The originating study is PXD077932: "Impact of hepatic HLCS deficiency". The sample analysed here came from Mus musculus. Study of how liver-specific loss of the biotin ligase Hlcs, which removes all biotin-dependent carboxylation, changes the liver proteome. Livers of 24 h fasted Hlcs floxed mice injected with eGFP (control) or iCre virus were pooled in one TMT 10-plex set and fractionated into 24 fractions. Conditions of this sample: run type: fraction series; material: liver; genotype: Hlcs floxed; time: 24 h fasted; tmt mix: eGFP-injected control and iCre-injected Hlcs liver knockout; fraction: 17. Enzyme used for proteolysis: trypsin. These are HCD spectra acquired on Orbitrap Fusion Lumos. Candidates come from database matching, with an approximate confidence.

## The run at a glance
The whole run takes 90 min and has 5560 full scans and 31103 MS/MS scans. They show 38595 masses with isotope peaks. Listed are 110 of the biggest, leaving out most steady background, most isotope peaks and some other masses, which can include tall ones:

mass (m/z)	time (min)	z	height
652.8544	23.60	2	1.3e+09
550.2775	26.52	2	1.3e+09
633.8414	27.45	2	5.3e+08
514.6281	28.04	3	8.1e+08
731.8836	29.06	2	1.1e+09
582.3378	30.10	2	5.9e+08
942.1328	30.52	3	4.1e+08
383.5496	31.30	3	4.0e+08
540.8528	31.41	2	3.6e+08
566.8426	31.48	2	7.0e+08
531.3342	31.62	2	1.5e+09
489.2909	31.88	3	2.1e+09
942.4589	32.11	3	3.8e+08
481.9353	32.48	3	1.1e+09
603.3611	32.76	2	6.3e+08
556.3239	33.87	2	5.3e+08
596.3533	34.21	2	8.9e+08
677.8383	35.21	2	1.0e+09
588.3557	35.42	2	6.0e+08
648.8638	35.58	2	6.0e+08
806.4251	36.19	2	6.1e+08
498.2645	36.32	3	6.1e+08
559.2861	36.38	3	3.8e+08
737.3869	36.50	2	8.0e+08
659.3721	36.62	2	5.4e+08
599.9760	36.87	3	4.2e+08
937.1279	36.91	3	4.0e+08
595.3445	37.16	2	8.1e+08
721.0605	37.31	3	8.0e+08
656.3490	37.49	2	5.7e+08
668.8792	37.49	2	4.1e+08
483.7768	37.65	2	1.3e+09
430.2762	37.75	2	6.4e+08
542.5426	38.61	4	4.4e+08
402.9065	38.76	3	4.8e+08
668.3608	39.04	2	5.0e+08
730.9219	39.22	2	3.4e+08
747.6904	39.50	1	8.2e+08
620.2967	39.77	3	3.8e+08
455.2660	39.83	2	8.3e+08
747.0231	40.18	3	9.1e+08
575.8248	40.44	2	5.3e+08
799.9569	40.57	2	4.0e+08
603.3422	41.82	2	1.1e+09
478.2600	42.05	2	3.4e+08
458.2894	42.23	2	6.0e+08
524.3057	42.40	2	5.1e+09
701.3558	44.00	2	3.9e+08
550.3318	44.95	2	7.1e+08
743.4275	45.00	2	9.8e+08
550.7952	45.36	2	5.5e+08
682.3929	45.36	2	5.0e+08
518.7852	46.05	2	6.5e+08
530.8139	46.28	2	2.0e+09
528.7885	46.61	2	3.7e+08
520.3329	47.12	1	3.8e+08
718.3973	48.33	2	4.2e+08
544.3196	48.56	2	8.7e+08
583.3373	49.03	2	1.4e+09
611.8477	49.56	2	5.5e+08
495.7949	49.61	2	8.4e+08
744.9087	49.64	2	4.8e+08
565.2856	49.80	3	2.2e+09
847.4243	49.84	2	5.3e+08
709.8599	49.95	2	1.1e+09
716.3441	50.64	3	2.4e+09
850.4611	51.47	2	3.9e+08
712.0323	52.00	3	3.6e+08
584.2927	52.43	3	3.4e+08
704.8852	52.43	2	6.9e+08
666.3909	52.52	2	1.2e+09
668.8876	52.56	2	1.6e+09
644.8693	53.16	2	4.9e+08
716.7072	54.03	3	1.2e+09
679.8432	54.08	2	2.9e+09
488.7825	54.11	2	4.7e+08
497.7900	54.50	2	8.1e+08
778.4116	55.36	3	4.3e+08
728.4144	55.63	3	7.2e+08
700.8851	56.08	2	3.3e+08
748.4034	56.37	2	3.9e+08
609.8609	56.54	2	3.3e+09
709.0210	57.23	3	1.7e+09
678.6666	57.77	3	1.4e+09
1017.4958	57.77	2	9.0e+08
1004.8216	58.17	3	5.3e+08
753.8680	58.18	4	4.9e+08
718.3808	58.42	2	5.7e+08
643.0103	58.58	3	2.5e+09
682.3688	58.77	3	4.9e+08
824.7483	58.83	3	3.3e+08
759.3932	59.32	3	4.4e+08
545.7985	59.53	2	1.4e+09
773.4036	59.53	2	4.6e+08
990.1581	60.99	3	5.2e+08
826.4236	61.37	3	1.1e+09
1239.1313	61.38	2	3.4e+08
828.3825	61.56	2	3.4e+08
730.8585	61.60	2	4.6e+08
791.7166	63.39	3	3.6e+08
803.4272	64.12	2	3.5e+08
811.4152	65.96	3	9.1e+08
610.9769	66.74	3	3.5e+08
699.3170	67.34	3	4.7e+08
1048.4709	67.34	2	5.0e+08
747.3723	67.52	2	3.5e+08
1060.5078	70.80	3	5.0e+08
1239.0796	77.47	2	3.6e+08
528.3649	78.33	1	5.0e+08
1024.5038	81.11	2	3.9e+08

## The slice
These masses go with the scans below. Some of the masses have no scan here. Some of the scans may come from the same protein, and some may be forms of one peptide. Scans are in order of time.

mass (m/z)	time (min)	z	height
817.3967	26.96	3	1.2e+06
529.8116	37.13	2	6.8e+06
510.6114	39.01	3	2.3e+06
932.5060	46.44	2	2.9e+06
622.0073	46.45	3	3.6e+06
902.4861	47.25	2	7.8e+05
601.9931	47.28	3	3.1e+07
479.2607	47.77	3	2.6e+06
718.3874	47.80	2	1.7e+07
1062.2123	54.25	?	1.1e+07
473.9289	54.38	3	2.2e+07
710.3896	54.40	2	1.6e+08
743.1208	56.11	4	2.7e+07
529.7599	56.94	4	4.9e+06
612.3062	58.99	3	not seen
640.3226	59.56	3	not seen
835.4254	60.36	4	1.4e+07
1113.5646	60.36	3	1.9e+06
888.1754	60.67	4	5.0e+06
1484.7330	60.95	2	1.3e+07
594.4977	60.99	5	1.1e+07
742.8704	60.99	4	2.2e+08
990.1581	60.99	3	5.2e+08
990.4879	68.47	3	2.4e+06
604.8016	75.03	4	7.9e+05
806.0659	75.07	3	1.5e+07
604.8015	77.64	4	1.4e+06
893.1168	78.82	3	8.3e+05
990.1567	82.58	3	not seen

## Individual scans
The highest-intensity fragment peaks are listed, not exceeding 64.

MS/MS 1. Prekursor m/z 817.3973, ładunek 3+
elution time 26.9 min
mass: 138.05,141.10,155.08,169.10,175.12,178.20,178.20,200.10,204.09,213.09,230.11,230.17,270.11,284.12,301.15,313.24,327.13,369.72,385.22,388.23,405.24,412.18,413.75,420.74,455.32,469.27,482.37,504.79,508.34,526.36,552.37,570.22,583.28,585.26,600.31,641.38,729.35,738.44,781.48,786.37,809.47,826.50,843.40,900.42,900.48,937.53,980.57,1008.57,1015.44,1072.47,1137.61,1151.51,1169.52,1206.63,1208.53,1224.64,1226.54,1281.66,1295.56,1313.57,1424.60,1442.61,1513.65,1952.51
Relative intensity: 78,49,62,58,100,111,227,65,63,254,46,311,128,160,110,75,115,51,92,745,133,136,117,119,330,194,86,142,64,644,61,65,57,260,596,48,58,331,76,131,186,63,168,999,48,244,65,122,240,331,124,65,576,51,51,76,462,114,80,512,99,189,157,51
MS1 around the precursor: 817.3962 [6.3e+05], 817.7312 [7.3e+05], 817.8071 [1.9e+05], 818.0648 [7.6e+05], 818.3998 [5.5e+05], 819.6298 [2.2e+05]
Explained peaks: 900.42 -> y10, 388.23 -> y4, 526.36 -> b3, 600.31 -> y6, 1169.52 -> y13, 1313.57 -> y15, 1226.54 -> y14, 738.44 -> b5, 1072.47 -> y12, 455.32 -> b2, 230.17 -> whole tag, 585.26 -> y13++, 213.09 -> PD internal, 937.53 -> b7, 1015.44 -> y11, 469.27 -> b7++, 1442.61 -> y16, 809.47 -> b6, 843.40 -> y9, 284.12 -> APD internal, 1513.65 -> y17, 504.79 -> b8++, 412.18 -> PDAQ internal, 405.24 -> b6++, 786.37 -> y8, 270.11 -> PGD internal, 1137.61 -> b9, 1008.57 -> b8, 327.13 -> GPGD internal, 1281.66 -> b11, 175.12 -> y1, 1424.60 -> y16-H2O, 1295.56 -> y15-H2O, 781.48 -> a6, 1224.64 -> b10, 200.10 -> AQ internal, 1151.51 -> y13-H2O, 980.57 -> a8, 508.34 -> b3-H2O, 155.08 -> GP internal, 729.35 -> y7, 169.10 -> PA internal, 583.28 -> y6-NH3, 1206.63 -> b10-H2O, 1208.53 -> y14-H2O, 369.72 -> b5++, 141.10 -> PA-CO internal
Putative IDs:
1. K(+229.16)PAPDAQAESGPGDGGGEPDGGVR (0.99)

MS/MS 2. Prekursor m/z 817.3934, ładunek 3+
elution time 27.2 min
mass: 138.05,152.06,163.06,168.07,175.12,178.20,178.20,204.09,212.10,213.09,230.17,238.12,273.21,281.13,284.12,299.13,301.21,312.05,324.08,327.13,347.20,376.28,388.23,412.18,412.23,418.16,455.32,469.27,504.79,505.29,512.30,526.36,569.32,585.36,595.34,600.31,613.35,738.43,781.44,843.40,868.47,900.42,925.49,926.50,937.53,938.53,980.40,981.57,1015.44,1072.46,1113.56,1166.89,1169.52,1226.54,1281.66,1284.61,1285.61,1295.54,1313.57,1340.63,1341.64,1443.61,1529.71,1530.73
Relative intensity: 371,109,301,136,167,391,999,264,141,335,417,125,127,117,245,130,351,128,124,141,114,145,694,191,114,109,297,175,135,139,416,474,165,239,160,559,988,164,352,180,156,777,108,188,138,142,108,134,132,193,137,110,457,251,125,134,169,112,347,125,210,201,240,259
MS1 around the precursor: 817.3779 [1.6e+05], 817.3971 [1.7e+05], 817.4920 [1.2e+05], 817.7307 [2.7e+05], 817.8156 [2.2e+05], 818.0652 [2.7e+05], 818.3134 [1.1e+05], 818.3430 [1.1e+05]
The same precursor as scan 1 and at about the same time. Shared peaks include scan 1's y6, y9, y10, y11, y12, y13, y14 and y15.
Explained peaks: 900.42 -> y10, 388.23 -> y4, 600.31 -> y6, 526.36 -> b3, 1169.52 -> y13, 230.17 -> whole tag, 1313.57 -> y15, 455.32 -> b2, 1226.54 -> y14, 284.12 -> APD internal, 1072.46 -> y12, 412.18 -> PDAQ internal, 843.40 -> y9, 469.27 -> b7++, 175.12 -> y1, 738.43 -> b5, 938.53 -> b7 iso1, 212.10 -> GPG internal, 327.13 -> GPGD internal, 505.29 -> b8++ iso1, 937.53 -> b7, 504.79 -> b8++, 1015.44 -> y11, 299.13 -> SGPG internal, 1281.66 -> b11
Putative IDs:
1. K(+229.16)PAPDAQAESGPGDGGGEPDGGVR (0.98)

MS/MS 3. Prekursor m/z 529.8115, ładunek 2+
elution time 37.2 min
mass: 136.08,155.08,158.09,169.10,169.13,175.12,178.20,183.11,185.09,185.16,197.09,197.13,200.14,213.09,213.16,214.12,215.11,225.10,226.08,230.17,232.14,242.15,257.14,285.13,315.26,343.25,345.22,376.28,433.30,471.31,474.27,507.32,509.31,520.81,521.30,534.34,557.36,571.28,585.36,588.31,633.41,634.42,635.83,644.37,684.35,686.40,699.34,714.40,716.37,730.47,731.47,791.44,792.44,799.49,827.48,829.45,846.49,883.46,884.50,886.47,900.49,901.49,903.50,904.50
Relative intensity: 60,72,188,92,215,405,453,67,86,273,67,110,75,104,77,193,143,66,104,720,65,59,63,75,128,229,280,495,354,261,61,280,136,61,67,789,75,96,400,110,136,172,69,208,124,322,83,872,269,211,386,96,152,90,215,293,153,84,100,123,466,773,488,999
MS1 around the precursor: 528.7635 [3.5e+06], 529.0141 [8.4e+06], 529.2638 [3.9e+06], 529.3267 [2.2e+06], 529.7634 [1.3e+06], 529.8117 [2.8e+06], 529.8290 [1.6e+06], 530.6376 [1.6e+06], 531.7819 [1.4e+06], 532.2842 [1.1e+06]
Explained peaks: 714.40 -> b4, 230.17 -> whole tag, 175.12 -> y1, 585.36 -> b3, 686.40 -> a4, 345.22 -> y3, 716.37 -> y6, 471.31 -> b2, 343.25 -> b1, 827.48 -> b5, 158.09 -> y1-NH3, 215.11 -> y2-NH3, 315.26 -> a1, 588.31 -> y5, 884.50 -> b6, 571.28 -> y5-NH3, 799.49 -> a5, 699.34 -> y6-NH3, 557.36 -> a3, 521.30 -> parent-NH3++, 232.14 -> y2, 520.81 -> parent-H2O++, 474.27 -> y4
Putative IDs:
1. (+229.16)-LQNELGR (0.99)

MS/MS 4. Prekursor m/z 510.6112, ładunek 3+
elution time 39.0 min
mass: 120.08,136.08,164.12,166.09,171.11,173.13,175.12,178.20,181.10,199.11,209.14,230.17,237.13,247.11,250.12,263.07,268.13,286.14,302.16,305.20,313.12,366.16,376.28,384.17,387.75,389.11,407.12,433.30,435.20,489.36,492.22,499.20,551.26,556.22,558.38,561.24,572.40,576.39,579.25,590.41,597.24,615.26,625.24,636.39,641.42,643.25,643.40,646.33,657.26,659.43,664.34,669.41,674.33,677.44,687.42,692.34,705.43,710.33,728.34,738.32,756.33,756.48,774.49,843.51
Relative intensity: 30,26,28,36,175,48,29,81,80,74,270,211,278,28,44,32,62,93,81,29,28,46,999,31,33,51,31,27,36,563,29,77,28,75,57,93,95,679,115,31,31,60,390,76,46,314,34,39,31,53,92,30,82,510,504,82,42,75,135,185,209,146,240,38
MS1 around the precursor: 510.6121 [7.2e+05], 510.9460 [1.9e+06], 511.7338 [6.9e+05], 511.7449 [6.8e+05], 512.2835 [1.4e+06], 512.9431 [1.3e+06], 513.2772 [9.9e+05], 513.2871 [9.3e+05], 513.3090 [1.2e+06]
Explained peaks: 376.28 -> y1, 576.39 -> y3, 489.36 -> y2, 677.44 -> y4, 625.24 -> b6-H2O, 643.25 -> b6, 237.13 -> b2, 209.14 -> a2, 774.49 -> y5, 230.17 -> whole tag, 756.33 -> b7, 738.32 -> b7-H2O, 171.11 -> PT-CO internal, 756.48 -> y5-H2O, 728.34 -> a7, 579.25 -> b6-CH4SO, 286.14 -> PTS internal, 692.34 -> b7-CH4SO, 181.10 -> PT-H2O internal, 499.20 -> b4, 556.22 -> b5, 199.11 -> PT internal, 268.13 -> PTS-H2O internal, 615.26 -> a6, 558.38 -> y3-H2O, 659.43 -> y4-H2O, 366.16 -> b3-H2O, 435.20 -> b4-CH4SO, 387.75 -> y5++, 263.07 -> M(+15.99)D internal, 407.12 -> M(+15.99)DGS internal, 384.17 -> b3, 492.22 -> b5-CH4SO, 313.12 -> b6-H2O++, 247.11 -> VM(+15.99) internal
Putative IDs:
1. HVM(+15.99)DGSLPTSLK(+229.16) (0.99)

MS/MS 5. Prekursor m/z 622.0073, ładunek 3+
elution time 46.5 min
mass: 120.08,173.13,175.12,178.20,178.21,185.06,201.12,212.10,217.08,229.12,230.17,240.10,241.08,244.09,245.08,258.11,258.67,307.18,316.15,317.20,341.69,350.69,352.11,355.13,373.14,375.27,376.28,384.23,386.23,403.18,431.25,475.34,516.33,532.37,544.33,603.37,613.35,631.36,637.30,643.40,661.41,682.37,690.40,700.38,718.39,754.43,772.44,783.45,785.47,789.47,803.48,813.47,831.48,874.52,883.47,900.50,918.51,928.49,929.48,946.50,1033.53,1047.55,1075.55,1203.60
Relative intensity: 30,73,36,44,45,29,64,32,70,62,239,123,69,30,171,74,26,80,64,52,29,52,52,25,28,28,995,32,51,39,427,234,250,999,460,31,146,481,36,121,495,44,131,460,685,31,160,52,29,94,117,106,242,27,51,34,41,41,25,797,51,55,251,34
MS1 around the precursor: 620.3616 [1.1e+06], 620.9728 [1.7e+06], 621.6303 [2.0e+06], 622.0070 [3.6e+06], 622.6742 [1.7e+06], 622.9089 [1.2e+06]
Explained peaks: 532.37 -> y3, 376.28 -> y1, 946.50 -> b7, 718.39 -> b5, 661.41 -> y4, 631.36 -> b4, 544.33 -> b3, 700.38 -> b5-H2O, 431.25 -> b2, 1075.55 -> b8, 516.33 -> a3, 831.48 -> b6, 230.17 -> whole tag, 475.34 -> y2, 245.08 -> DE internal, 772.44 -> y5-NH3, 613.35 -> b4-H2O, 690.40 -> a5, 240.10 -> EQ-H2O internal, 643.40 -> y4-H2O, 803.48 -> a6, 813.47 -> b6-H2O, 789.47 -> y5, 258.11 -> EQ internal, 173.13 -> IS-CO internal, 217.08 -> DE-CO internal, 201.12 -> IS internal, 316.15 -> SLD internal, 229.12 -> LD internal, 1047.55 -> a8, 317.20 -> b1, 1033.53 -> y7, 386.23 -> y5-H2O++, 918.51 -> y6, 928.49 -> b7-H2O, 403.18 -> SSLD internal, 900.50 -> y6-H2O, 1203.60 -> b9, 603.37 -> a4, 373.14 -> DEQ internal, 929.48 -> b7-NH3, 355.13 -> DEQ-H2O internal
Putative IDs:
1. (+229.16)-SNISSLDEQEGVK(+229.16) (0.99)

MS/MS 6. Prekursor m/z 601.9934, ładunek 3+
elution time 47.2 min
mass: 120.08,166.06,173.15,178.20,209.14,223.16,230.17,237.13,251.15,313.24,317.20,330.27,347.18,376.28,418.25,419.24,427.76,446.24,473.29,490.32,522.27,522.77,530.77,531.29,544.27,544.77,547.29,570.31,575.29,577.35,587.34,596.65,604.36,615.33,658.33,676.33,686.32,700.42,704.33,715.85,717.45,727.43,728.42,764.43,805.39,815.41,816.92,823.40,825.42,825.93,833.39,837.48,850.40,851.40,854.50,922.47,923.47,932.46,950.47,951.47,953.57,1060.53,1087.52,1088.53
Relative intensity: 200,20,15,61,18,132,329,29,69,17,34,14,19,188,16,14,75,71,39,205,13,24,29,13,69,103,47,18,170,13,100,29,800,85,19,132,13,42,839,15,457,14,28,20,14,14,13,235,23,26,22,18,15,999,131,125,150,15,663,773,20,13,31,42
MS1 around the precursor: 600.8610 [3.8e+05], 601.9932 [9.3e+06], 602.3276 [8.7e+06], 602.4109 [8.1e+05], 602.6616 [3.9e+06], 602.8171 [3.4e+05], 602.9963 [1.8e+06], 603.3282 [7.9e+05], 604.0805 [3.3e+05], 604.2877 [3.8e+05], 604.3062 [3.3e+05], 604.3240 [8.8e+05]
Explained peaks: 851.40 -> b5, 704.33 -> b4, 604.36 -> y3, 951.47 -> b6 iso1, 950.47 -> b6, 717.45 -> y4, 230.17 -> whole tag, 823.40 -> a5, 490.32 -> y2, 120.08 -> imm. F, 376.28 -> y1, 575.29 -> b3, 223.16 -> HI-CO internal, 676.33 -> a4, 854.50 -> y5, 922.47 -> a6, 587.34 -> y3-NH3, 427.76 -> y5++, 446.24 -> b2, 251.15 -> HI internal, 544.27 -> b7++, 547.29 -> a3, 700.42 -> y4-NH3, 473.29 -> y2-NH3, 317.20 -> b1, 1087.52 -> b7, 237.13 -> VH internal, 833.39 -> b5-H2O, 953.57 -> y6, 837.48 -> y5-NH3, 209.14 -> VH-CO internal, 418.25 -> a2, 932.46 -> b6-H2O, 419.24 -> y5-NH3++, 686.32 -> b4-H2O
Putative IDs:
1. (+229.16)-SEEEFVHINNK(+229.16) (0.99)

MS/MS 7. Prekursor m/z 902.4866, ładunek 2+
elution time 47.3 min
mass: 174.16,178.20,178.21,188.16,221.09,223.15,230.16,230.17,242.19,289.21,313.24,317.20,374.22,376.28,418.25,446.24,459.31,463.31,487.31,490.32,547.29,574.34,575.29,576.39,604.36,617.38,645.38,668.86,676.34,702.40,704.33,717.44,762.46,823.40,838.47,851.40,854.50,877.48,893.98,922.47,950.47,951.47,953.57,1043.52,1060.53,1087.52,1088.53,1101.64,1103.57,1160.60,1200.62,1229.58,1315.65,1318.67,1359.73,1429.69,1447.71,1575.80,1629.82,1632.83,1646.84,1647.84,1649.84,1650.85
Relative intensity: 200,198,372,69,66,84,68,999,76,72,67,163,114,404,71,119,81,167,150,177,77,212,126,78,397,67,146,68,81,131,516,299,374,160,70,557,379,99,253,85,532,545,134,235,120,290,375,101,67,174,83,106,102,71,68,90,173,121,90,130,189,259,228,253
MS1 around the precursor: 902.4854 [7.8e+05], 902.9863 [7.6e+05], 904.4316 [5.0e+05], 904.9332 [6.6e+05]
The same neutral mass as scan 6, at another charge and at about the same time. Recurring here: that scan's b6, b7, y1, y2, y3, y4, y5 and y6.
Explained peaks: 230.17 -> whole tag, 851.40 -> b5, 951.47 -> b6 iso1, 950.47 -> b6, 704.33 -> b4, 376.28 -> y1, 604.36 -> y3, 854.50 -> y5, 1088.53 -> b7 iso1, 717.44 -> y4, 1087.52 -> b7, 490.32 -> y2, 317.20 -> b1, 823.40 -> a5, 953.57 -> y6, 575.29 -> b3, 446.24 -> b2, 922.47 -> a6, 1200.62 -> b8, 676.34 -> a4, 547.29 -> a3, 289.21 -> a1, 418.25 -> a2
Putative IDs:
1. (+229.16)-SEEEFVHINNK(+229.16) (0.99)

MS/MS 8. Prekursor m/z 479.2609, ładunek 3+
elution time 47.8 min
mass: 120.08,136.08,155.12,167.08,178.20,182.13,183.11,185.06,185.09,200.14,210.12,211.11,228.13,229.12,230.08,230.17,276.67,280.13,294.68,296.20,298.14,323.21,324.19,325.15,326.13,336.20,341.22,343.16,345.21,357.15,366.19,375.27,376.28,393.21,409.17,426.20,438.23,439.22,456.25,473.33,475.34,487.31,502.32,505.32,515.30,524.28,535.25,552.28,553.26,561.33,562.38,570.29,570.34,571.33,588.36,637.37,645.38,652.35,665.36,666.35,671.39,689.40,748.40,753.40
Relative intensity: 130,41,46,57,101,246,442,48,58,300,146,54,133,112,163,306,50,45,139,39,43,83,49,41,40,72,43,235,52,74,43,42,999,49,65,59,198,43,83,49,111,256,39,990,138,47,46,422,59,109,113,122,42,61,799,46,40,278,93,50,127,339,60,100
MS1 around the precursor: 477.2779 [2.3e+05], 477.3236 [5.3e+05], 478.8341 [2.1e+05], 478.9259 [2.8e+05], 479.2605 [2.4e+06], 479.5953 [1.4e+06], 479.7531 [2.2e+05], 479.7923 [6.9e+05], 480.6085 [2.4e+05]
Explained peaks: 376.28 -> y1, 505.32 -> y2, 588.36 -> y3-CH4SO, 552.28 -> b5-H2O, 689.40 -> y4-CH4SO, 230.17 -> whole tag, 200.14 -> a2, 652.35 -> y3, 487.31 -> y2-H2O, 343.16 -> LDN internal, 438.23 -> b4-H2O, 230.08 -> DN internal, 210.12 -> b2-H2O, 228.13 -> b2, 570.29 -> b5, 229.12 -> LD internal, 753.40 -> y4, 665.36 -> b6-H2O, 456.25 -> b4, 323.21 -> b3-H2O, 553.26 -> b5-NH3, 211.11 -> b2-NH3, 666.35 -> b6-NH3, 324.19 -> b3-NH3, 341.22 -> b3, 439.22 -> b4-NH3
Putative IDs:
1. QVLDNLTM(+15.99)EK(+229.16) (0.99)

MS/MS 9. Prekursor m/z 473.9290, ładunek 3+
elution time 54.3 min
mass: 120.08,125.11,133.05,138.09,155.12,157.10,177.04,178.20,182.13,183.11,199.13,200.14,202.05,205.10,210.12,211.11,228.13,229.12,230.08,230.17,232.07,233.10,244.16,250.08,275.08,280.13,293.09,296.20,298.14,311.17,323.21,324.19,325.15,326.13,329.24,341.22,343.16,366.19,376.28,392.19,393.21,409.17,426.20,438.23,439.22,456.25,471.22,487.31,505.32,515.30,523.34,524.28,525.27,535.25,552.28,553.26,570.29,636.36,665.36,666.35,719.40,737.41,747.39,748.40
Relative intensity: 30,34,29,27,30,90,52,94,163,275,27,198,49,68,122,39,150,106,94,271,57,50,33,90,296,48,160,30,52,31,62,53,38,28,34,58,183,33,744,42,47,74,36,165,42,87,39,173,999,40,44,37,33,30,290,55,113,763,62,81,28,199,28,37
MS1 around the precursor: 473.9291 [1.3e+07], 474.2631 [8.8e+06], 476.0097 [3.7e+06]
Compared with scan 8, this peptide measures about 16.00 Da lighter. Recurring here: scan 8's b2, b3, b4, b5, y1 and y2. Moved by the same mass: that scan's y3 to 636.36, y4 to 737.41.
Explained peaks: 505.32 -> y2, 636.36 -> y3, 376.28 -> y1, 552.28 -> b5-H2O, 230.17 -> whole tag, 737.41 -> y4, 200.14 -> a2, 343.16 -> LDN internal, 487.31 -> y2-H2O, 438.23 -> b4-H2O, 228.13 -> b2, 210.12 -> b2-H2O, 570.29 -> b5, 229.12 -> LD internal, 230.08 -> DN internal, 456.25 -> b4, 666.35 -> b6-NH3, 205.10 -> TM-CO internal, 323.21 -> b3-H2O, 665.36 -> b6-H2O, 341.22 -> b3, 553.26 -> b5-NH3, 324.19 -> b3-NH3, 233.10 -> TM internal, 439.22 -> b4-NH3, 211.11 -> b2-NH3, 244.16 -> y2-H2O++, 719.40 -> y4-H2O
Putative IDs:
1. QVLDNLTMEK(+229.16) (0.99)

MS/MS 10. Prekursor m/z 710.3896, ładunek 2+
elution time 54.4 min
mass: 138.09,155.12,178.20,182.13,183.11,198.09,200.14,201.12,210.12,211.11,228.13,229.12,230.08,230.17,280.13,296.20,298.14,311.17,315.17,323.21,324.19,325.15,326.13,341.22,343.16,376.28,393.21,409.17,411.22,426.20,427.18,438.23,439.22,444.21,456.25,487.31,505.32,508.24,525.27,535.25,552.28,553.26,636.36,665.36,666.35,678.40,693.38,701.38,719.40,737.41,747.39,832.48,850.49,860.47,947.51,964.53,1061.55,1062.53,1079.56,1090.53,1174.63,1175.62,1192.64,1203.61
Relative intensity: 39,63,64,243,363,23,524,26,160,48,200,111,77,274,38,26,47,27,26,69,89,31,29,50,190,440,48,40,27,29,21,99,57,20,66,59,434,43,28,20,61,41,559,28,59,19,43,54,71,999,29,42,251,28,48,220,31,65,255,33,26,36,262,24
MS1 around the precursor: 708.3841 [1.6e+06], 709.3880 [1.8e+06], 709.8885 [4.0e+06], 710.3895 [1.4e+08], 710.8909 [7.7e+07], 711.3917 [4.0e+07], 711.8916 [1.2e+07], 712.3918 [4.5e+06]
Same neutral mass as scan 9, in a different charge state and at about the same time. Recurring here: that scan's b2, b3, b4, y1, y2, y3 and y4.
Explained peaks: 737.41 -> y4, 636.36 -> y3, 200.14 -> a2, 376.28 -> y1, 505.32 -> y2, 230.17 -> whole tag, 1192.64 -> y8, 1079.56 -> y7, 850.49 -> y5, 964.53 -> y6, 228.13 -> b2, 343.16 -> LDN internal, 210.12 -> b2-H2O, 229.12 -> LD internal, 438.23 -> b4-H2O, 324.19 -> b3-NH3, 230.08 -> DN internal, 719.40 -> y4-H2O, 323.21 -> b3-H2O, 456.25 -> b4, 1062.53 -> y7-NH3, 552.28 -> b5-H2O, 487.31 -> y2-H2O, 666.35 -> b6-NH3, 439.22 -> b4-NH3, 701.38 -> parent-H2O++, 341.22 -> b3, 211.11 -> b2-NH3, 947.51 -> y6-NH3, 832.48 -> y5-H2O, 553.26 -> b5-NH3, 1175.62 -> y8-NH3, 1061.55 -> y7-H2O, 665.36 -> b6-H2O, 201.12 -> LD-CO internal, 1174.63 -> y8-H2O, 444.21 -> DNLT internal
Putative IDs:
1. QVLDNLTMEK(+229.16) (0.99)

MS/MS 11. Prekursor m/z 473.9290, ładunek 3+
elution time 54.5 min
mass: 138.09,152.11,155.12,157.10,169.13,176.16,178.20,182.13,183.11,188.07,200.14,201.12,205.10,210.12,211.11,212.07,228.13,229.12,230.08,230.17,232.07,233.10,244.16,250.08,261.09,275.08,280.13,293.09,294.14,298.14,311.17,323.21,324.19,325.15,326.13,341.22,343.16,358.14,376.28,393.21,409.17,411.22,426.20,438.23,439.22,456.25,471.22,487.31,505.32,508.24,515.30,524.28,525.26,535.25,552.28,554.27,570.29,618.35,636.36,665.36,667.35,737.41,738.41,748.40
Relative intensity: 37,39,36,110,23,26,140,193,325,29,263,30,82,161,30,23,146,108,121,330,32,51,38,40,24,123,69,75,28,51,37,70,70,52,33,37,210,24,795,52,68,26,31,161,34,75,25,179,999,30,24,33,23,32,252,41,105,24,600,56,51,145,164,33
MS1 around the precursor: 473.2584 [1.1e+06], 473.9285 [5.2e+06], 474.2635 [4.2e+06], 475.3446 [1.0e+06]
Same precursor as scan 9 and at about the same time. Shared peaks include that scan's b2, b3, b4, b5, y1, y2, y3 and y4.
Explained peaks: 505.32 -> y2, 376.28 -> y1, 636.36 -> y3, 230.17 -> whole tag, 200.14 -> a2, 552.28 -> b5-H2O, 343.16 -> LDN internal, 487.31 -> y2-H2O, 438.23 -> b4-H2O, 210.12 -> b2-H2O, 228.13 -> b2, 737.41 -> y4, 230.08 -> DN internal, 229.12 -> LD internal, 570.29 -> b5, 205.10 -> TM-CO internal, 456.25 -> b4, 324.19 -> b3-NH3, 323.21 -> b3-H2O, 665.36 -> b6-H2O, 233.10 -> TM internal, 244.16 -> y2-H2O++, 341.22 -> b3, 439.22 -> b4-NH3, 211.11 -> b2-NH3, 201.12 -> LD-CO internal, 261.09 -> ME internal, 618.35 -> y3-H2O
Putative IDs:
1. QVLDNLTMEK(+229.16) (0.99)

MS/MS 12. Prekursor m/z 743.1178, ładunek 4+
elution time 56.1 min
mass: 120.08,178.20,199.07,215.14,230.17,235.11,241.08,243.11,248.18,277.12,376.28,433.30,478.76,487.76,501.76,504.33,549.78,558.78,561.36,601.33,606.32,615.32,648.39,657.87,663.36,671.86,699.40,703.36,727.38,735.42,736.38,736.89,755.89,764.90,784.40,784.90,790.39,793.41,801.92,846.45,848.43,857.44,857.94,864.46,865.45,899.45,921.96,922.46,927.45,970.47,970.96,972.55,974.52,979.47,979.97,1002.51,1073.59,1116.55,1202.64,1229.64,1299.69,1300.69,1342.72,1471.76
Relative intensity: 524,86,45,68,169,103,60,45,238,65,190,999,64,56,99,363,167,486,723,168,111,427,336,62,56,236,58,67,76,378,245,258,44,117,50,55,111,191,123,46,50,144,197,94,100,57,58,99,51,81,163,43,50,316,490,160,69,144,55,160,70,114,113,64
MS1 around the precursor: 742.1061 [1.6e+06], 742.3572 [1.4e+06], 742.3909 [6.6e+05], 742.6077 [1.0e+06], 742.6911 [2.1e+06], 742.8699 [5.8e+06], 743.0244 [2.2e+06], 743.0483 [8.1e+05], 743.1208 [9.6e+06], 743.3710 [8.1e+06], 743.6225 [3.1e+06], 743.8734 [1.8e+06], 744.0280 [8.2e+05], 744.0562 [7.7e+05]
Explained peaks: 433.30 -> y2, 561.36 -> y4, 120.08 -> imm. F, 979.97 -> b15++ iso1, 558.78 -> b7++, 615.32 -> b8++, 735.42 -> y6, 504.33 -> y3, 648.39 -> y5, 979.47 -> b15++, 736.89 -> b10++ iso1, 736.38 -> b10++, 671.86 -> b9++, 857.94 -> b13++ iso1, 793.41 -> b12++, 376.28 -> y1, 230.17 -> whole tag, 549.78 -> b7-H2O++, 970.96 -> b15-NH3++, 1229.64 -> b8, 1002.51 -> b6, 857.44 -> b13++, 1116.55 -> b7, 764.90 -> b11++, 1342.72 -> b9, 606.32 -> b8-H2O++, 865.45 -> b5, 922.46 -> b14++ iso1, 501.76 -> b6++, 864.46 -> y7, 970.47 -> b15-H2O++, 727.38 -> b10-H2O++, 277.12 -> FE internal, 1471.76 -> b10, 921.96 -> b14++, 784.90 -> b12-NH3++, 974.52 -> a6, 848.43 -> b13-H2O++, 784.40 -> b12-H2O++, 846.45 -> y7-H2O, 243.11 -> GGQ internal, 755.89 -> b11-H2O++
Putative IDs:
1. (+229.16)-EIETYHNLLEGGQEDFESSGAGK(+229.16) selected as M+1 (0.85)

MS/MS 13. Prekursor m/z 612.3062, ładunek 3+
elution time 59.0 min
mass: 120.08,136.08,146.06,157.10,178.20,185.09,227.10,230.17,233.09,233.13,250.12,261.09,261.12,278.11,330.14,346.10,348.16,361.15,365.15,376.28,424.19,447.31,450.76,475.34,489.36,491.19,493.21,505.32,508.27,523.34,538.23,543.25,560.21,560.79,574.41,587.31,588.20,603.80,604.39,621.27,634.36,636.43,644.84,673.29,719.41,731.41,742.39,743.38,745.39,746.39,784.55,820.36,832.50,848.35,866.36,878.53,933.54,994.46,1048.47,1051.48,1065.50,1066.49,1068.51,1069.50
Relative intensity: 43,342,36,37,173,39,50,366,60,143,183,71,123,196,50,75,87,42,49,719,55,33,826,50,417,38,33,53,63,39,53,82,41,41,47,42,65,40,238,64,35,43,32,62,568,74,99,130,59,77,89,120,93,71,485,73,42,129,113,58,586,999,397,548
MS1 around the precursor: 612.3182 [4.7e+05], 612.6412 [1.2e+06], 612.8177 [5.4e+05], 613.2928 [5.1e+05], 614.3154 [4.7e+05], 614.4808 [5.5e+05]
Explained peaks: 376.28 -> y1, 719.41 -> y4, 489.36 -> y2, 230.17 -> whole tag, 136.08 -> imm. Y, 604.39 -> y3, 278.11 -> b2, 250.12 -> a2, 832.50 -> y5, 348.16 -> YSP internal, 261.09 -> b2-NH3, 424.19 -> PYY internal, 538.23 -> PYYN internal, 330.14 -> YSP-H2O internal, 365.15 -> b3, 933.54 -> y6
Putative IDs:
1. NYSPYYNTIDDLK(+229.16) (0.99)

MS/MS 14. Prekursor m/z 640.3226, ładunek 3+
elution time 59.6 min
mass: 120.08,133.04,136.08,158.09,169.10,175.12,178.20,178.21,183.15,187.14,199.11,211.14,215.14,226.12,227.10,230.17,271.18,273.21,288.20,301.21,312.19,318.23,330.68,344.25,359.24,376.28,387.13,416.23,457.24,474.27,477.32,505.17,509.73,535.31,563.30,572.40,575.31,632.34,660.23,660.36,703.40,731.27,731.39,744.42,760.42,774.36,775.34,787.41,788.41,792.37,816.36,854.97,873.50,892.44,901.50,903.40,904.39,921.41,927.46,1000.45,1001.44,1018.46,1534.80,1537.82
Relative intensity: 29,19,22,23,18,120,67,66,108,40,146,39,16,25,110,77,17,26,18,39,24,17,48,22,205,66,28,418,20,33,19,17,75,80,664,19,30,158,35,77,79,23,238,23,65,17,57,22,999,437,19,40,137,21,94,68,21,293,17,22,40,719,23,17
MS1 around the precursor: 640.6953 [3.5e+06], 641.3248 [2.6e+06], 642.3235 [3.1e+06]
Explained peaks: 788.41 -> b6, 1018.46 -> y9, 563.30 -> b3, 792.37 -> y7, 416.23 -> b2, 921.41 -> y8, 731.39 -> b5, 359.24 -> y3, 632.34 -> y6, 199.11 -> PE-CO internal, 873.50 -> a7, 175.12 -> y1, 227.10 -> PE internal, 183.15 -> IP-CO internal, 901.50 -> b7, 535.31 -> a3, 703.40 -> a5, 230.17 -> whole tag, 660.36 -> b4, 509.73 -> y9++, 903.40 -> y8-H2O, 760.42 -> a6, 775.34 -> y7-NH3, 1001.44 -> y9-NH3, 301.21 -> b1, 211.14 -> IP internal, 660.23 -> PEC(+57.02)GTD internal, 474.27 -> y4, 575.31 -> y5, 120.08 -> imm. F, 387.13 -> PEC(+57.02) internal, 273.21 -> a1, 226.12 -> PAG internal, 158.09 -> y1-NH3, 1000.45 -> y9-H2O, 904.39 -> y8-NH3, 457.24 -> y4-NH3, 133.04 -> imm. C(cam), 288.20 -> y2, 169.10 -> PA internal, 271.18 -> y2-NH3, 774.36 -> y7-H2O
Putative IDs:
1. (+229.16)-ADFPAGIPEC(+57.02)GTDALR (0.99)

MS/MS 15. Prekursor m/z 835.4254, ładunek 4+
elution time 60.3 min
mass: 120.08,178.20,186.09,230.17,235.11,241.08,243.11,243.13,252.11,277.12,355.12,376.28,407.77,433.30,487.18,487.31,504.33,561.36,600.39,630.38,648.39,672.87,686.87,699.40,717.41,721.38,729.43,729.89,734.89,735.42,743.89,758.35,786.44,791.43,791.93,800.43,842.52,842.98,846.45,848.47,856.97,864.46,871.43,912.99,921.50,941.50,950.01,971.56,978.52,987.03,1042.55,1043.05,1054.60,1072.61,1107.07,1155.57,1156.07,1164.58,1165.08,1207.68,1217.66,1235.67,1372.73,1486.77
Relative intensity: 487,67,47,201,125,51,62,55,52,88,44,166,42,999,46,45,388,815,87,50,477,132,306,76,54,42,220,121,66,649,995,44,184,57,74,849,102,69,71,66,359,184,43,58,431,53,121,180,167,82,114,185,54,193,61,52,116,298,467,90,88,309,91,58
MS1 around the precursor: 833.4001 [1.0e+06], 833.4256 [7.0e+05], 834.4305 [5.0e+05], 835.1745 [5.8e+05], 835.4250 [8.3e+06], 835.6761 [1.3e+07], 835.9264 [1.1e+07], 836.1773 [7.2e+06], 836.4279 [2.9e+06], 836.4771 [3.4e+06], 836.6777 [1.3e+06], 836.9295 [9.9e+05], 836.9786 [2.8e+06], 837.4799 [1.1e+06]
Explained peaks: 433.30 -> y2, 743.89 -> b10++, 800.43 -> b11++, 561.36 -> y4, 735.42 -> y6, 120.08 -> imm. F, 648.39 -> y5, 1165.08 -> b18++ iso1, 921.50 -> b13++, 504.33 -> y3, 856.97 -> b12++, 1235.67 -> b8, 686.87 -> b9++, 1164.58 -> b18++, 729.43 -> b4, 230.17 -> whole tag, 1072.61 -> b7, 1043.05 -> b16++ iso1, 864.46 -> y7, 971.56 -> b6, 978.52 -> b15++, 376.28 -> y1, 950.01 -> b14++, 1156.07 -> b18-NH3++, 1042.55 -> b16++, 842.52 -> b5, 1372.73 -> b9, 1207.68 -> a8, 1217.66 -> b8-H2O, 277.12 -> FE internal, 600.39 -> b3, 791.93 -> b11-NH3++, 846.45 -> y7-H2O, 848.47 -> b12-NH3++, 734.89 -> b10-H2O++, 243.11 -> GGQ internal, 1107.07 -> b17++, 1486.77 -> b10, 912.99 -> b13-NH3++, 791.43 -> b11-H2O++, 243.13 -> b2, 1054.60 -> b7-H2O, 717.41 -> y6-H2O, 941.50 -> b14-NH3++, 252.11 -> HN internal, 1155.57 -> b18-H2O++, 630.38 -> y5-H2O, 186.09 -> GQ internal, 487.31 -> y3-NH3
Putative IDs:
1. LEK(+229.16)EIETYHNLLEGGQEDFESSGAGK(+229.16) (0.99)

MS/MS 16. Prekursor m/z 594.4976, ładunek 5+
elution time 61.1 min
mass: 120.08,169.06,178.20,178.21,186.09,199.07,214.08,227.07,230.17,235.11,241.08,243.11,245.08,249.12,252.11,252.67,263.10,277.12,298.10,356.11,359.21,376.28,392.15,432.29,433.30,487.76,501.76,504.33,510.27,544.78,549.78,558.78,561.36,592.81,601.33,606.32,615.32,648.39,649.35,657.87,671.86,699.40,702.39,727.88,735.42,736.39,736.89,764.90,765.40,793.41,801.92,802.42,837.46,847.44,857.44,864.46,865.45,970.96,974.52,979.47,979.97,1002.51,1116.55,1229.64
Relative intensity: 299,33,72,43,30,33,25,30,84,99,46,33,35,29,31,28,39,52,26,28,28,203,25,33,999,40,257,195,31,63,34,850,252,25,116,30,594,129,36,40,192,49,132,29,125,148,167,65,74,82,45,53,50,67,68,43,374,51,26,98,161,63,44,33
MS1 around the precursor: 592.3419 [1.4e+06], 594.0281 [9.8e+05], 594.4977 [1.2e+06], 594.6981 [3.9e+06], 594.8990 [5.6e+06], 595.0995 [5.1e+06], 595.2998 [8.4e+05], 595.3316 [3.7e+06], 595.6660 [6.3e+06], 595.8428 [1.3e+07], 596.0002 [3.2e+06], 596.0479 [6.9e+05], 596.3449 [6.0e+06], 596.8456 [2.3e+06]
Compared with scan 15, the neutral mass is about 370.22 Da lighter. Recurring here: that scan's y1, y2, y3, y4, y5, y6 and y7. Shifted by that mass, divided by the ion's charge: that scan's b4 to 359.21 (b1 here), b7 to 702.39 (b4 here), b8 to 865.45 (b5 here), b9 to 1002.51 (b6 here), b9++ to 501.76 (b6++ here).
Explained peaks: 433.30 -> y2, 558.78 -> b7++, 615.32 -> b8++, 865.45 -> b5, 120.08 -> imm. F, 501.76 -> b6++, 561.36 -> y4, 376.28 -> y1, 504.33 -> y3, 671.86 -> b9++, 736.89 -> b10++ iso1, 979.97 -> b15++ iso1, 736.39 -> b10++, 702.39 -> b4, 648.39 -> y5, 735.42 -> y6, 235.11 -> DF-CO internal, 979.47 -> b15++, 230.17 -> whole tag, 793.41 -> b12++, 765.40 -> b11++ iso1, 857.44 -> b13++, 847.44 -> b5-H2O, 764.90 -> b11++, 1002.51 -> b6, 277.12 -> FE internal, 970.96 -> b15-NH3++, 837.46 -> a5, 1116.55 -> b7, 864.46 -> y7, 263.10 -> DF internal, 245.08 -> ED internal, 549.78 -> b7-H2O++, 243.11 -> GGQ internal, 1229.64 -> b8, 252.11 -> HN internal, 227.07 -> ED-H2O internal, 606.32 -> b8-H2O++, 186.09 -> GQ internal, 727.88 -> b10-NH3++, 249.12 -> FE-CO internal, 359.21 -> b1, 252.67 -> y3++, 974.52 -> a6, 392.15 -> EDF internal
Putative IDs:
1. (+229.16)-EIETYHNLLEGGQEDFESSGAGK(+229.16) (0.99)

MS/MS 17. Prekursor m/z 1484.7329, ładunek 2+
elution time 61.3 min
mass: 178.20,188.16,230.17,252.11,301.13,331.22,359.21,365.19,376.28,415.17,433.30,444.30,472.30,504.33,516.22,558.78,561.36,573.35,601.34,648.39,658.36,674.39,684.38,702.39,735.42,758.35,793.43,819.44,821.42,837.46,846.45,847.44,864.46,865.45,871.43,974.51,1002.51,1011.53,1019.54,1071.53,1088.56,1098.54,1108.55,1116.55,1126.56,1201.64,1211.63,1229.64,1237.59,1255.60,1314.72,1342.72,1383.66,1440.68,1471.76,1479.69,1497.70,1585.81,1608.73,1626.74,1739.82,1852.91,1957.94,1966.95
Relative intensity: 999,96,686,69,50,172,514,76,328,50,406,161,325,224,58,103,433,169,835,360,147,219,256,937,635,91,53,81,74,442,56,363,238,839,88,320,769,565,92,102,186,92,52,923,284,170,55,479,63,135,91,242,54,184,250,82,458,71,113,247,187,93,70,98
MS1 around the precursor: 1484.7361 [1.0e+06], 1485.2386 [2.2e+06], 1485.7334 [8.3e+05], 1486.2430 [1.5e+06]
Same neutral mass as scan 16, at another charge and at about the same time. The peaks in common include that scan's b8, y1, y2, y3, y4, y5, y6 and y7.
Explained peaks: 702.39 -> b4, 1116.55 -> b7, 865.45 -> b5, 601.34 -> b3, 1002.51 -> b6, 230.17 -> whole tag, 735.42 -> y6, 1011.53 -> y8, 359.21 -> b1, 1229.64 -> b8, 1497.70 -> y13, 837.46 -> a5, 561.36 -> y4, 433.30 -> y2, 847.44 -> b5-H2O, 648.39 -> y5, 376.28 -> y1, 472.30 -> b2, 974.51 -> a6, 1126.56 -> y9, 684.38 -> b4-H2O, 1471.76 -> b10, 1626.74 -> y14, 1342.72 -> b9, 864.46 -> y7, 504.33 -> y3, 674.39 -> a4, 1739.82 -> y15, 1088.56 -> a7, 1440.68 -> y12, 331.22 -> a1, 1201.64 -> a8, 573.35 -> a3, 444.30 -> a2, 1255.60 -> y10, 1608.73 -> y14-H2O, 1966.95 -> y17, 1852.91 -> y16, 1098.54 -> b7-H2O, 1314.72 -> a9, 1479.69 -> y13-H2O, 365.19 -> HNL internal, 1585.81 -> b12, 1957.94 -> b15, 252.11 -> HN internal, 1237.59 -> y10-H2O, 516.22 -> TYHN internal, 846.45 -> y7-H2O, 1211.63 -> b8-H2O, 1383.66 -> y11, 1108.55 -> y9-H2O, 415.17 -> YHN internal, 301.13 -> YH internal
Putative IDs:
1. (+229.16)-EIETYHNLLEGGQEDFESSGAGK(+229.16) (0.99)

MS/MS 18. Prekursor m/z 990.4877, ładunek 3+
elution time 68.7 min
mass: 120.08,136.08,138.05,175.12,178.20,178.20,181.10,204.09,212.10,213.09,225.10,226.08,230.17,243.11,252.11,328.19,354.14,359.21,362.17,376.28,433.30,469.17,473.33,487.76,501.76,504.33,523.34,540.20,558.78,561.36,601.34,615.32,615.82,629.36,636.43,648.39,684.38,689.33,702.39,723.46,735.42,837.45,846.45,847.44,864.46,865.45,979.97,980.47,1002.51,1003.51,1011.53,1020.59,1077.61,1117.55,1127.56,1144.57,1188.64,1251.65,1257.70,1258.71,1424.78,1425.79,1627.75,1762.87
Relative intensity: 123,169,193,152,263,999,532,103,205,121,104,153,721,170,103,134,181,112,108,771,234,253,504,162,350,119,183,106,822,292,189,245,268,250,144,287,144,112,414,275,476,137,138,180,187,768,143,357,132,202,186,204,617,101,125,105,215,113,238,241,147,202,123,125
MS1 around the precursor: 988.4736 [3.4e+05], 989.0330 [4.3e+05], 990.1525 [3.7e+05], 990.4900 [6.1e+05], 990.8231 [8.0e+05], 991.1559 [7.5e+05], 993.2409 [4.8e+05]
Compared with scan 16, the neutral mass is about 0.99 Da heavier. The peaks in common include that scan's b8++, y1, y2, y3, y4, y5, y6 and y7.
Explained peaks: 558.78 -> b7++, 376.28 -> y1, 865.45 -> b5, 230.17 -> whole tag, 735.42 -> y6, 702.39 -> b4, 501.76 -> b6++, 561.36 -> y4, 648.39 -> y5, 615.82 -> b8++ iso1, 615.32 -> b8++, 433.30 -> y2, 601.34 -> b3, 864.46 -> y7, 1011.53 -> y8, 847.44 -> b5-H2O, 136.08 -> imm. Y, 684.38 -> b4-H2O, 846.45 -> y7-H2O, 837.45 -> a5, 1002.51 -> b6, 120.08 -> imm. F, 504.33 -> y3, 359.21 -> b1, 252.11 -> HN internal
Putative IDs:
1. (+229.16)-EIETYHNLLEGGQ(+0.98)EDFESSGAGK(+229.16) (0.70)
2. (+229.16)-EIETYHN(+0.98)LLEGGQEDFESSGAGK(+229.16) (0.10)
3. (+229.16)-EIETYHNLLEGGQEDFESSGAGK(+229.16) selected as M+1 (0.10)

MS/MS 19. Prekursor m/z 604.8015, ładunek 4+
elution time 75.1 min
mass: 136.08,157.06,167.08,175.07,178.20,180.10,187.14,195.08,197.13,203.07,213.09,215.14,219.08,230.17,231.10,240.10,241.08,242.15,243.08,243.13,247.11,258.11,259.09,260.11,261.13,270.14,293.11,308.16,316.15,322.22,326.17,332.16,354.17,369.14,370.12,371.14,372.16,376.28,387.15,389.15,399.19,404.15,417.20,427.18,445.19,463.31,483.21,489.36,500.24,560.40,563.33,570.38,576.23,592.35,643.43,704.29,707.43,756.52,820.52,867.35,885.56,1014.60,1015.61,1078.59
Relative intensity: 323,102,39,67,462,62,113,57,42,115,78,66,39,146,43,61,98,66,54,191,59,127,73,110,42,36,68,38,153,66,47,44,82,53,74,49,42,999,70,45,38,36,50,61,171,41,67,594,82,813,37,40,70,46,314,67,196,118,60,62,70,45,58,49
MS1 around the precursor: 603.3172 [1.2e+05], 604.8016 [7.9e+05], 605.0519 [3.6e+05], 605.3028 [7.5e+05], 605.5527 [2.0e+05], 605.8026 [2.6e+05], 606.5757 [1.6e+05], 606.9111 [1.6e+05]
Explained peaks: 376.28 -> y1, 560.40 -> y3, 489.36 -> y2, 136.08 -> imm. Y, 643.43 -> y4-CH4SO, 707.43 -> y4, 243.13 -> LE internal, 445.19 -> b4, 316.15 -> b3, 230.17 -> whole tag, 258.11 -> QE internal, 756.52 -> y5-CH4SO, 203.07 -> b2, 187.14 -> TL-CO internal, 260.11 -> MQ internal, 241.08 -> EE-H2O internal, 500.24 -> LQEE internal, 213.09 -> ET-H2O internal, 259.09 -> EE internal, 387.15 -> QEE internal, 576.23 -> b5, 885.56 -> y6-CH4SO, 293.11 -> YE internal, 175.07 -> a2, 704.29 -> b6, 215.14 -> TL internal, 242.15 -> LQ internal, 867.35 -> b7, 427.18 -> b4-H2O, 240.10 -> QE-H2O internal, 820.52 -> y5, 369.14 -> QEE-H2O internal, 417.20 -> a4, 1078.59 -> y7, 371.14 -> EMQ-H2O internal, 389.15 -> EMQ internal, 1014.60 -> y7-CH4SO, 332.16 -> LM(+15.99)A internal, 231.10 -> ET internal, 261.13 -> LM(+15.99) internal, 197.13 -> TL-H2O internal, 219.08 -> M(+15.99)A internal
Putative IDs:
1. SDLEMQYETLQEELM(+15.99)ALK(+229.16) (0.99)

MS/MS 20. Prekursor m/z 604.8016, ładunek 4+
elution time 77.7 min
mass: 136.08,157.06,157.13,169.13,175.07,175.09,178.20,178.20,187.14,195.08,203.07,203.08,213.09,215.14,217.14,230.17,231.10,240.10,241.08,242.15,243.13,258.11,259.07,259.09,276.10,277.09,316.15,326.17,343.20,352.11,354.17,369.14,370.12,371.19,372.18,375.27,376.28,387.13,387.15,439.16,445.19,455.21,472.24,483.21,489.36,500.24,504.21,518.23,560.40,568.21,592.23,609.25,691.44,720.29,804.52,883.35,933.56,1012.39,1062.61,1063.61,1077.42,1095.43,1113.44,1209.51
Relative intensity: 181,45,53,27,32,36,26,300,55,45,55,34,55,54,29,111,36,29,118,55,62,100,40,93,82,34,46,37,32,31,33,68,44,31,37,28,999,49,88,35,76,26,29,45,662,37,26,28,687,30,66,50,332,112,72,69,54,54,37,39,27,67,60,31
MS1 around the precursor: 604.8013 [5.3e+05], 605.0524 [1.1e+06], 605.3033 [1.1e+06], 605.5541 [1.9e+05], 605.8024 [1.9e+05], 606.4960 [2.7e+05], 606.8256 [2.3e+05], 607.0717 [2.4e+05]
Same precursor as scan 19, but 3 min later. A modification may sit on another residue here, which would move the fragments between the two sites. Shared peaks include that scan's b2, b3, b4, y1, y2 and y3.
Explained peaks: 376.28 -> y1, 560.40 -> y3, 489.36 -> y2, 691.44 -> y4, 136.08 -> imm. Y, 241.08 -> EE-H2O internal, 720.29 -> b6, 230.17 -> whole tag, 258.11 -> QE internal, 259.09 -> EE internal, 387.15 -> QEE internal, 276.10 -> M(+15.99)Q internal, 445.19 -> b4, 804.52 -> y5, 883.35 -> b7, 369.14 -> QEE-H2O internal, 1095.43 -> b9-H2O, 592.23 -> b5, 243.13 -> LE internal, 1113.44 -> b9, 242.15 -> LQ internal, 203.07 -> b2, 187.14 -> TL-CO internal, 213.09 -> ET-H2O internal, 215.14 -> TL internal, 933.56 -> y6, 1012.39 -> b8, 316.15 -> b3, 259.07 -> EM(+15.99)-H2O internal, 1063.61 -> y7 iso1, 372.18 -> EEL internal, 1062.61 -> y7, 500.24 -> LQEE internal, 175.09 -> MA-CO internal, 231.10 -> ET internal, 439.16 -> M(+15.99)QY internal, 277.09 -> EM(+15.99) internal, 203.08 -> MA internal, 354.17 -> EEL-H2O internal, 343.20 -> TLQ internal, 175.07 -> a2, 371.19 -> LQE internal, 568.21 -> EM(+15.99)QY internal, 472.24 -> ETLQ internal, 240.10 -> QE-H2O internal, 518.23 -> LEM(+15.99)Q internal
Putative IDs:
1. SDLEM(+15.99)QYETLQEELMALK(+229.16) (0.99)

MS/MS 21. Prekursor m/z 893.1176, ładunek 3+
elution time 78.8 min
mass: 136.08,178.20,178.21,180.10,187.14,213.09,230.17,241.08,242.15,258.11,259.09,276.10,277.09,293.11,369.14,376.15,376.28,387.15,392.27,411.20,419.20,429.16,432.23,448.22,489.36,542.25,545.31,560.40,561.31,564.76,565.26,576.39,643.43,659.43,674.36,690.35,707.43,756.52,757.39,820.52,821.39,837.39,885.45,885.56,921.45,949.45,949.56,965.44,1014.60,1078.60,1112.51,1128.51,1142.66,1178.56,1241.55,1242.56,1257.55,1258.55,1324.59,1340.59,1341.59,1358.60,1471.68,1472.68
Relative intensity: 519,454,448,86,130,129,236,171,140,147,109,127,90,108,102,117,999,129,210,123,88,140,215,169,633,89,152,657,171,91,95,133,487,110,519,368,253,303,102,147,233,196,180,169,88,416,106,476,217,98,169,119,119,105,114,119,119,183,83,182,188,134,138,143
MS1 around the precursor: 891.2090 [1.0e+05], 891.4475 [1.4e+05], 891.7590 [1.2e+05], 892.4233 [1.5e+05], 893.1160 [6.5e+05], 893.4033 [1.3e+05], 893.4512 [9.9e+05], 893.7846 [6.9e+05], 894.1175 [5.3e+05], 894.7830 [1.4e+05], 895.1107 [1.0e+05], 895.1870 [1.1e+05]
Compared with scan 20, the neutral mass is about 261.15 Da heavier. Recurring here: scan 20's y1, y2 and y3.
Explained peaks: 376.28 -> y1, 560.40 -> y3, 489.36 -> y2, 136.08 -> imm. Y, 674.36 -> b4, 643.43 -> y4-CH4SO, 965.44 -> b6, 756.52 -> y5-CH4SO, 707.43 -> y4, 230.17 -> whole tag, 1014.60 -> y7-CH4SO, 432.23 -> b2, 837.39 -> b5, 1341.59 -> b9-H2O iso1, 1258.55 -> b8 iso1, 1340.59 -> b9-H2O, 241.08 -> EE-H2O internal, 885.56 -> y6-CH4SO, 545.31 -> b3, 258.11 -> QE internal, 820.52 -> y5, 1472.68 -> b10 iso1, 242.15 -> LQ internal, 1471.68 -> b10, 1358.60 -> b9, 387.15 -> QEE internal, 1257.55 -> b8, 1142.66 -> y8-CH4SO, 1128.51 -> b7, 259.09 -> EE internal, 293.11 -> YE internal, 949.56 -> y6, 369.14 -> QEE-H2O internal, 1078.60 -> y7
Putative IDs:
1. (+229.16)-SDLEM(+31.99)QYETLQEELM(+15.99)ALK(+229.16) (0.90)

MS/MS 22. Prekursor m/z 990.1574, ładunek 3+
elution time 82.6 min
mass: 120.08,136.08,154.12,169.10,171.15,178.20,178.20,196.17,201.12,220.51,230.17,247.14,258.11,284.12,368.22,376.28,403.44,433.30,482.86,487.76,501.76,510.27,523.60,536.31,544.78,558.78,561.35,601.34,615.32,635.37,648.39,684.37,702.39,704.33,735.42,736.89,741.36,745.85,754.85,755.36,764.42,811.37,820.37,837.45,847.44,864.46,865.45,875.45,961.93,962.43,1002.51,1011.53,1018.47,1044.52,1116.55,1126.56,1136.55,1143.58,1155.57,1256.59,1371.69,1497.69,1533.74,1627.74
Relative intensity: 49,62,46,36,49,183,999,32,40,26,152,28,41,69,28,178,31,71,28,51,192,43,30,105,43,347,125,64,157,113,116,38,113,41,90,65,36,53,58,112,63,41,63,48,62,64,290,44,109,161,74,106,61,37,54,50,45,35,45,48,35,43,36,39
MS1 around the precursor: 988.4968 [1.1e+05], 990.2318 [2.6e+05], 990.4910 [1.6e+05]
The same neutral mass as scan 17, at another charge, but 21 min later. Shared peaks include scan 17's y1, y2, y4, y5, y6, y7, y8 and y9.
Explained peaks: 558.78 -> b7++, 865.45 -> b5, 501.76 -> b6++, 376.28 -> y1, 615.32 -> b8++, 230.17 -> whole tag, 561.35 -> y4, 648.39 -> y5, 702.39 -> b4, 1011.53 -> y8, 735.42 -> y6, 1002.51 -> b6, 433.30 -> y2, 601.34 -> b3, 864.46 -> y7, 136.08 -> imm. Y, 847.44 -> b5-H2O, 1116.55 -> b7, 1126.56 -> y9, 120.08 -> imm. F, 837.45 -> a5, 258.11 -> QE internal, 684.37 -> b4-H2O
Putative IDs:
1. (+229.16)-EIETYHNLLEGGQEDFESSGAGK(+229.16) (0.99)

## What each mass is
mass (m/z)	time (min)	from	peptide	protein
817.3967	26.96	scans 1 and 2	K(+229.16)PAPDAQAESGPGDGGGEPDGGVR	Larp1
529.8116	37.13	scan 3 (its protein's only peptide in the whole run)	(+229.16)-LQNELGR	Lss (rests on one peptide)
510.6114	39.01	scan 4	HVM(+15.99)DGSLPTSLK(+229.16)	Huwe1
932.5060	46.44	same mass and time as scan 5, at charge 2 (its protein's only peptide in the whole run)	(+229.16)-SNISSLDEQEGVK(+229.16)	Ggct (rests on one peptide)
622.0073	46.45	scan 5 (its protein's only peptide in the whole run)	(+229.16)-SNISSLDEQEGVK(+229.16)	Ggct (rests on one peptide)
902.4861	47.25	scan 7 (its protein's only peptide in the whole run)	(+229.16)-SEEEFVHINNK(+229.16)	Kars1 (rests on one peptide)
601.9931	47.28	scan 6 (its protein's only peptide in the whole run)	(+229.16)-SEEEFVHINNK(+229.16)	Kars1 (rests on one peptide)
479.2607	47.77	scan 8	QVLDNLTM(+15.99)EK(+229.16)	KRT9 of Homo sapiens (or a close relative), a contaminant
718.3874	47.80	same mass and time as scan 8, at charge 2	QVLDNLTM(+15.99)EK(+229.16)	KRT9 of Homo sapiens (or a close relative), a contaminant
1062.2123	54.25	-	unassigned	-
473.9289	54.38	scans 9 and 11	QVLDNLTMEK(+229.16)	KRT9 of Homo sapiens (or a close relative), a contaminant
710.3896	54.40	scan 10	QVLDNLTMEK(+229.16)	KRT9 of Homo sapiens (or a close relative), a contaminant
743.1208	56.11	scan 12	(+229.16)-EIETYHNLLEGGQEDFESSGAGK(+229.16) selected as M+1	KRT9 of Homo sapiens (or a close relative), a contaminant
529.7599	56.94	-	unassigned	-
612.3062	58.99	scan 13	NYSPYYNTIDDLK(+229.16)	KRT9 of Homo sapiens (or a close relative), a contaminant
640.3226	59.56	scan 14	(+229.16)-ADFPAGIPEC(+57.02)GTDALR	Vars1
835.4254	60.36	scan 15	LEK(+229.16)EIETYHNLLEGGQEDFESSGAGK(+229.16)	KRT9 of Homo sapiens (or a close relative), a contaminant
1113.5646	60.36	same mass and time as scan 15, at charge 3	LEK(+229.16)EIETYHNLLEGGQEDFESSGAGK(+229.16)	KRT9 of Homo sapiens (or a close relative), a contaminant
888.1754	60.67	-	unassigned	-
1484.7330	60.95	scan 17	(+229.16)-EIETYHNLLEGGQEDFESSGAGK(+229.16)	KRT9 of Homo sapiens (or a close relative), a contaminant
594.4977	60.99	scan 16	(+229.16)-EIETYHNLLEGGQEDFESSGAGK(+229.16)	KRT9 of Homo sapiens (or a close relative), a contaminant
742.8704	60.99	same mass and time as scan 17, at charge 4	(+229.16)-EIETYHNLLEGGQEDFESSGAGK(+229.16)	KRT9 of Homo sapiens (or a close relative), a contaminant
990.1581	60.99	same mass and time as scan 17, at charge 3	(+229.16)-EIETYHNLLEGGQEDFESSGAGK(+229.16)	KRT9 of Homo sapiens (or a close relative), a contaminant
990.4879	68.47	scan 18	(+229.16)-EIETYHNLLEGGQ(+0.98)EDFESSGAGK(+229.16) (modification uncertain)	KRT9 of Homo sapiens (or a close relative), a contaminant
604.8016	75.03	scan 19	SDLEMQYETLQEELM(+15.99)ALK(+229.16)	KRT9 of Homo sapiens (or a close relative), a contaminant
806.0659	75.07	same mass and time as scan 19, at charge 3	SDLEMQYETLQEELM(+15.99)ALK(+229.16)	KRT9 of Homo sapiens (or a close relative), a contaminant
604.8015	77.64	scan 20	SDLEM(+15.99)QYETLQEELMALK(+229.16)	KRT9 of Homo sapiens (or a close relative), a contaminant
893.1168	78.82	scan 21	(+229.16)-SDLEM(+31.99)QYETLQEELM(+15.99)ALK(+229.16)	KRT9 of Homo sapiens (or a close relative), a contaminant
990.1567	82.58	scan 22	(+229.16)-EIETYHNLLEGGQEDFESSGAGK(+229.16)	KRT9 of Homo sapiens (or a close relative), a contaminant

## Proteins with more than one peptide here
- Scans 8, 9, 10, 11, 12, 13, 15, 16, 17, 18, 19, 20, 21 and 22: 5 peptides of Keratin, type I cytoskeletal 9 (KRT9, P35527, Homo sapiens), a common contaminant. These scans cover residues 200-212, 262-289 and 447-472 of its 623 residues.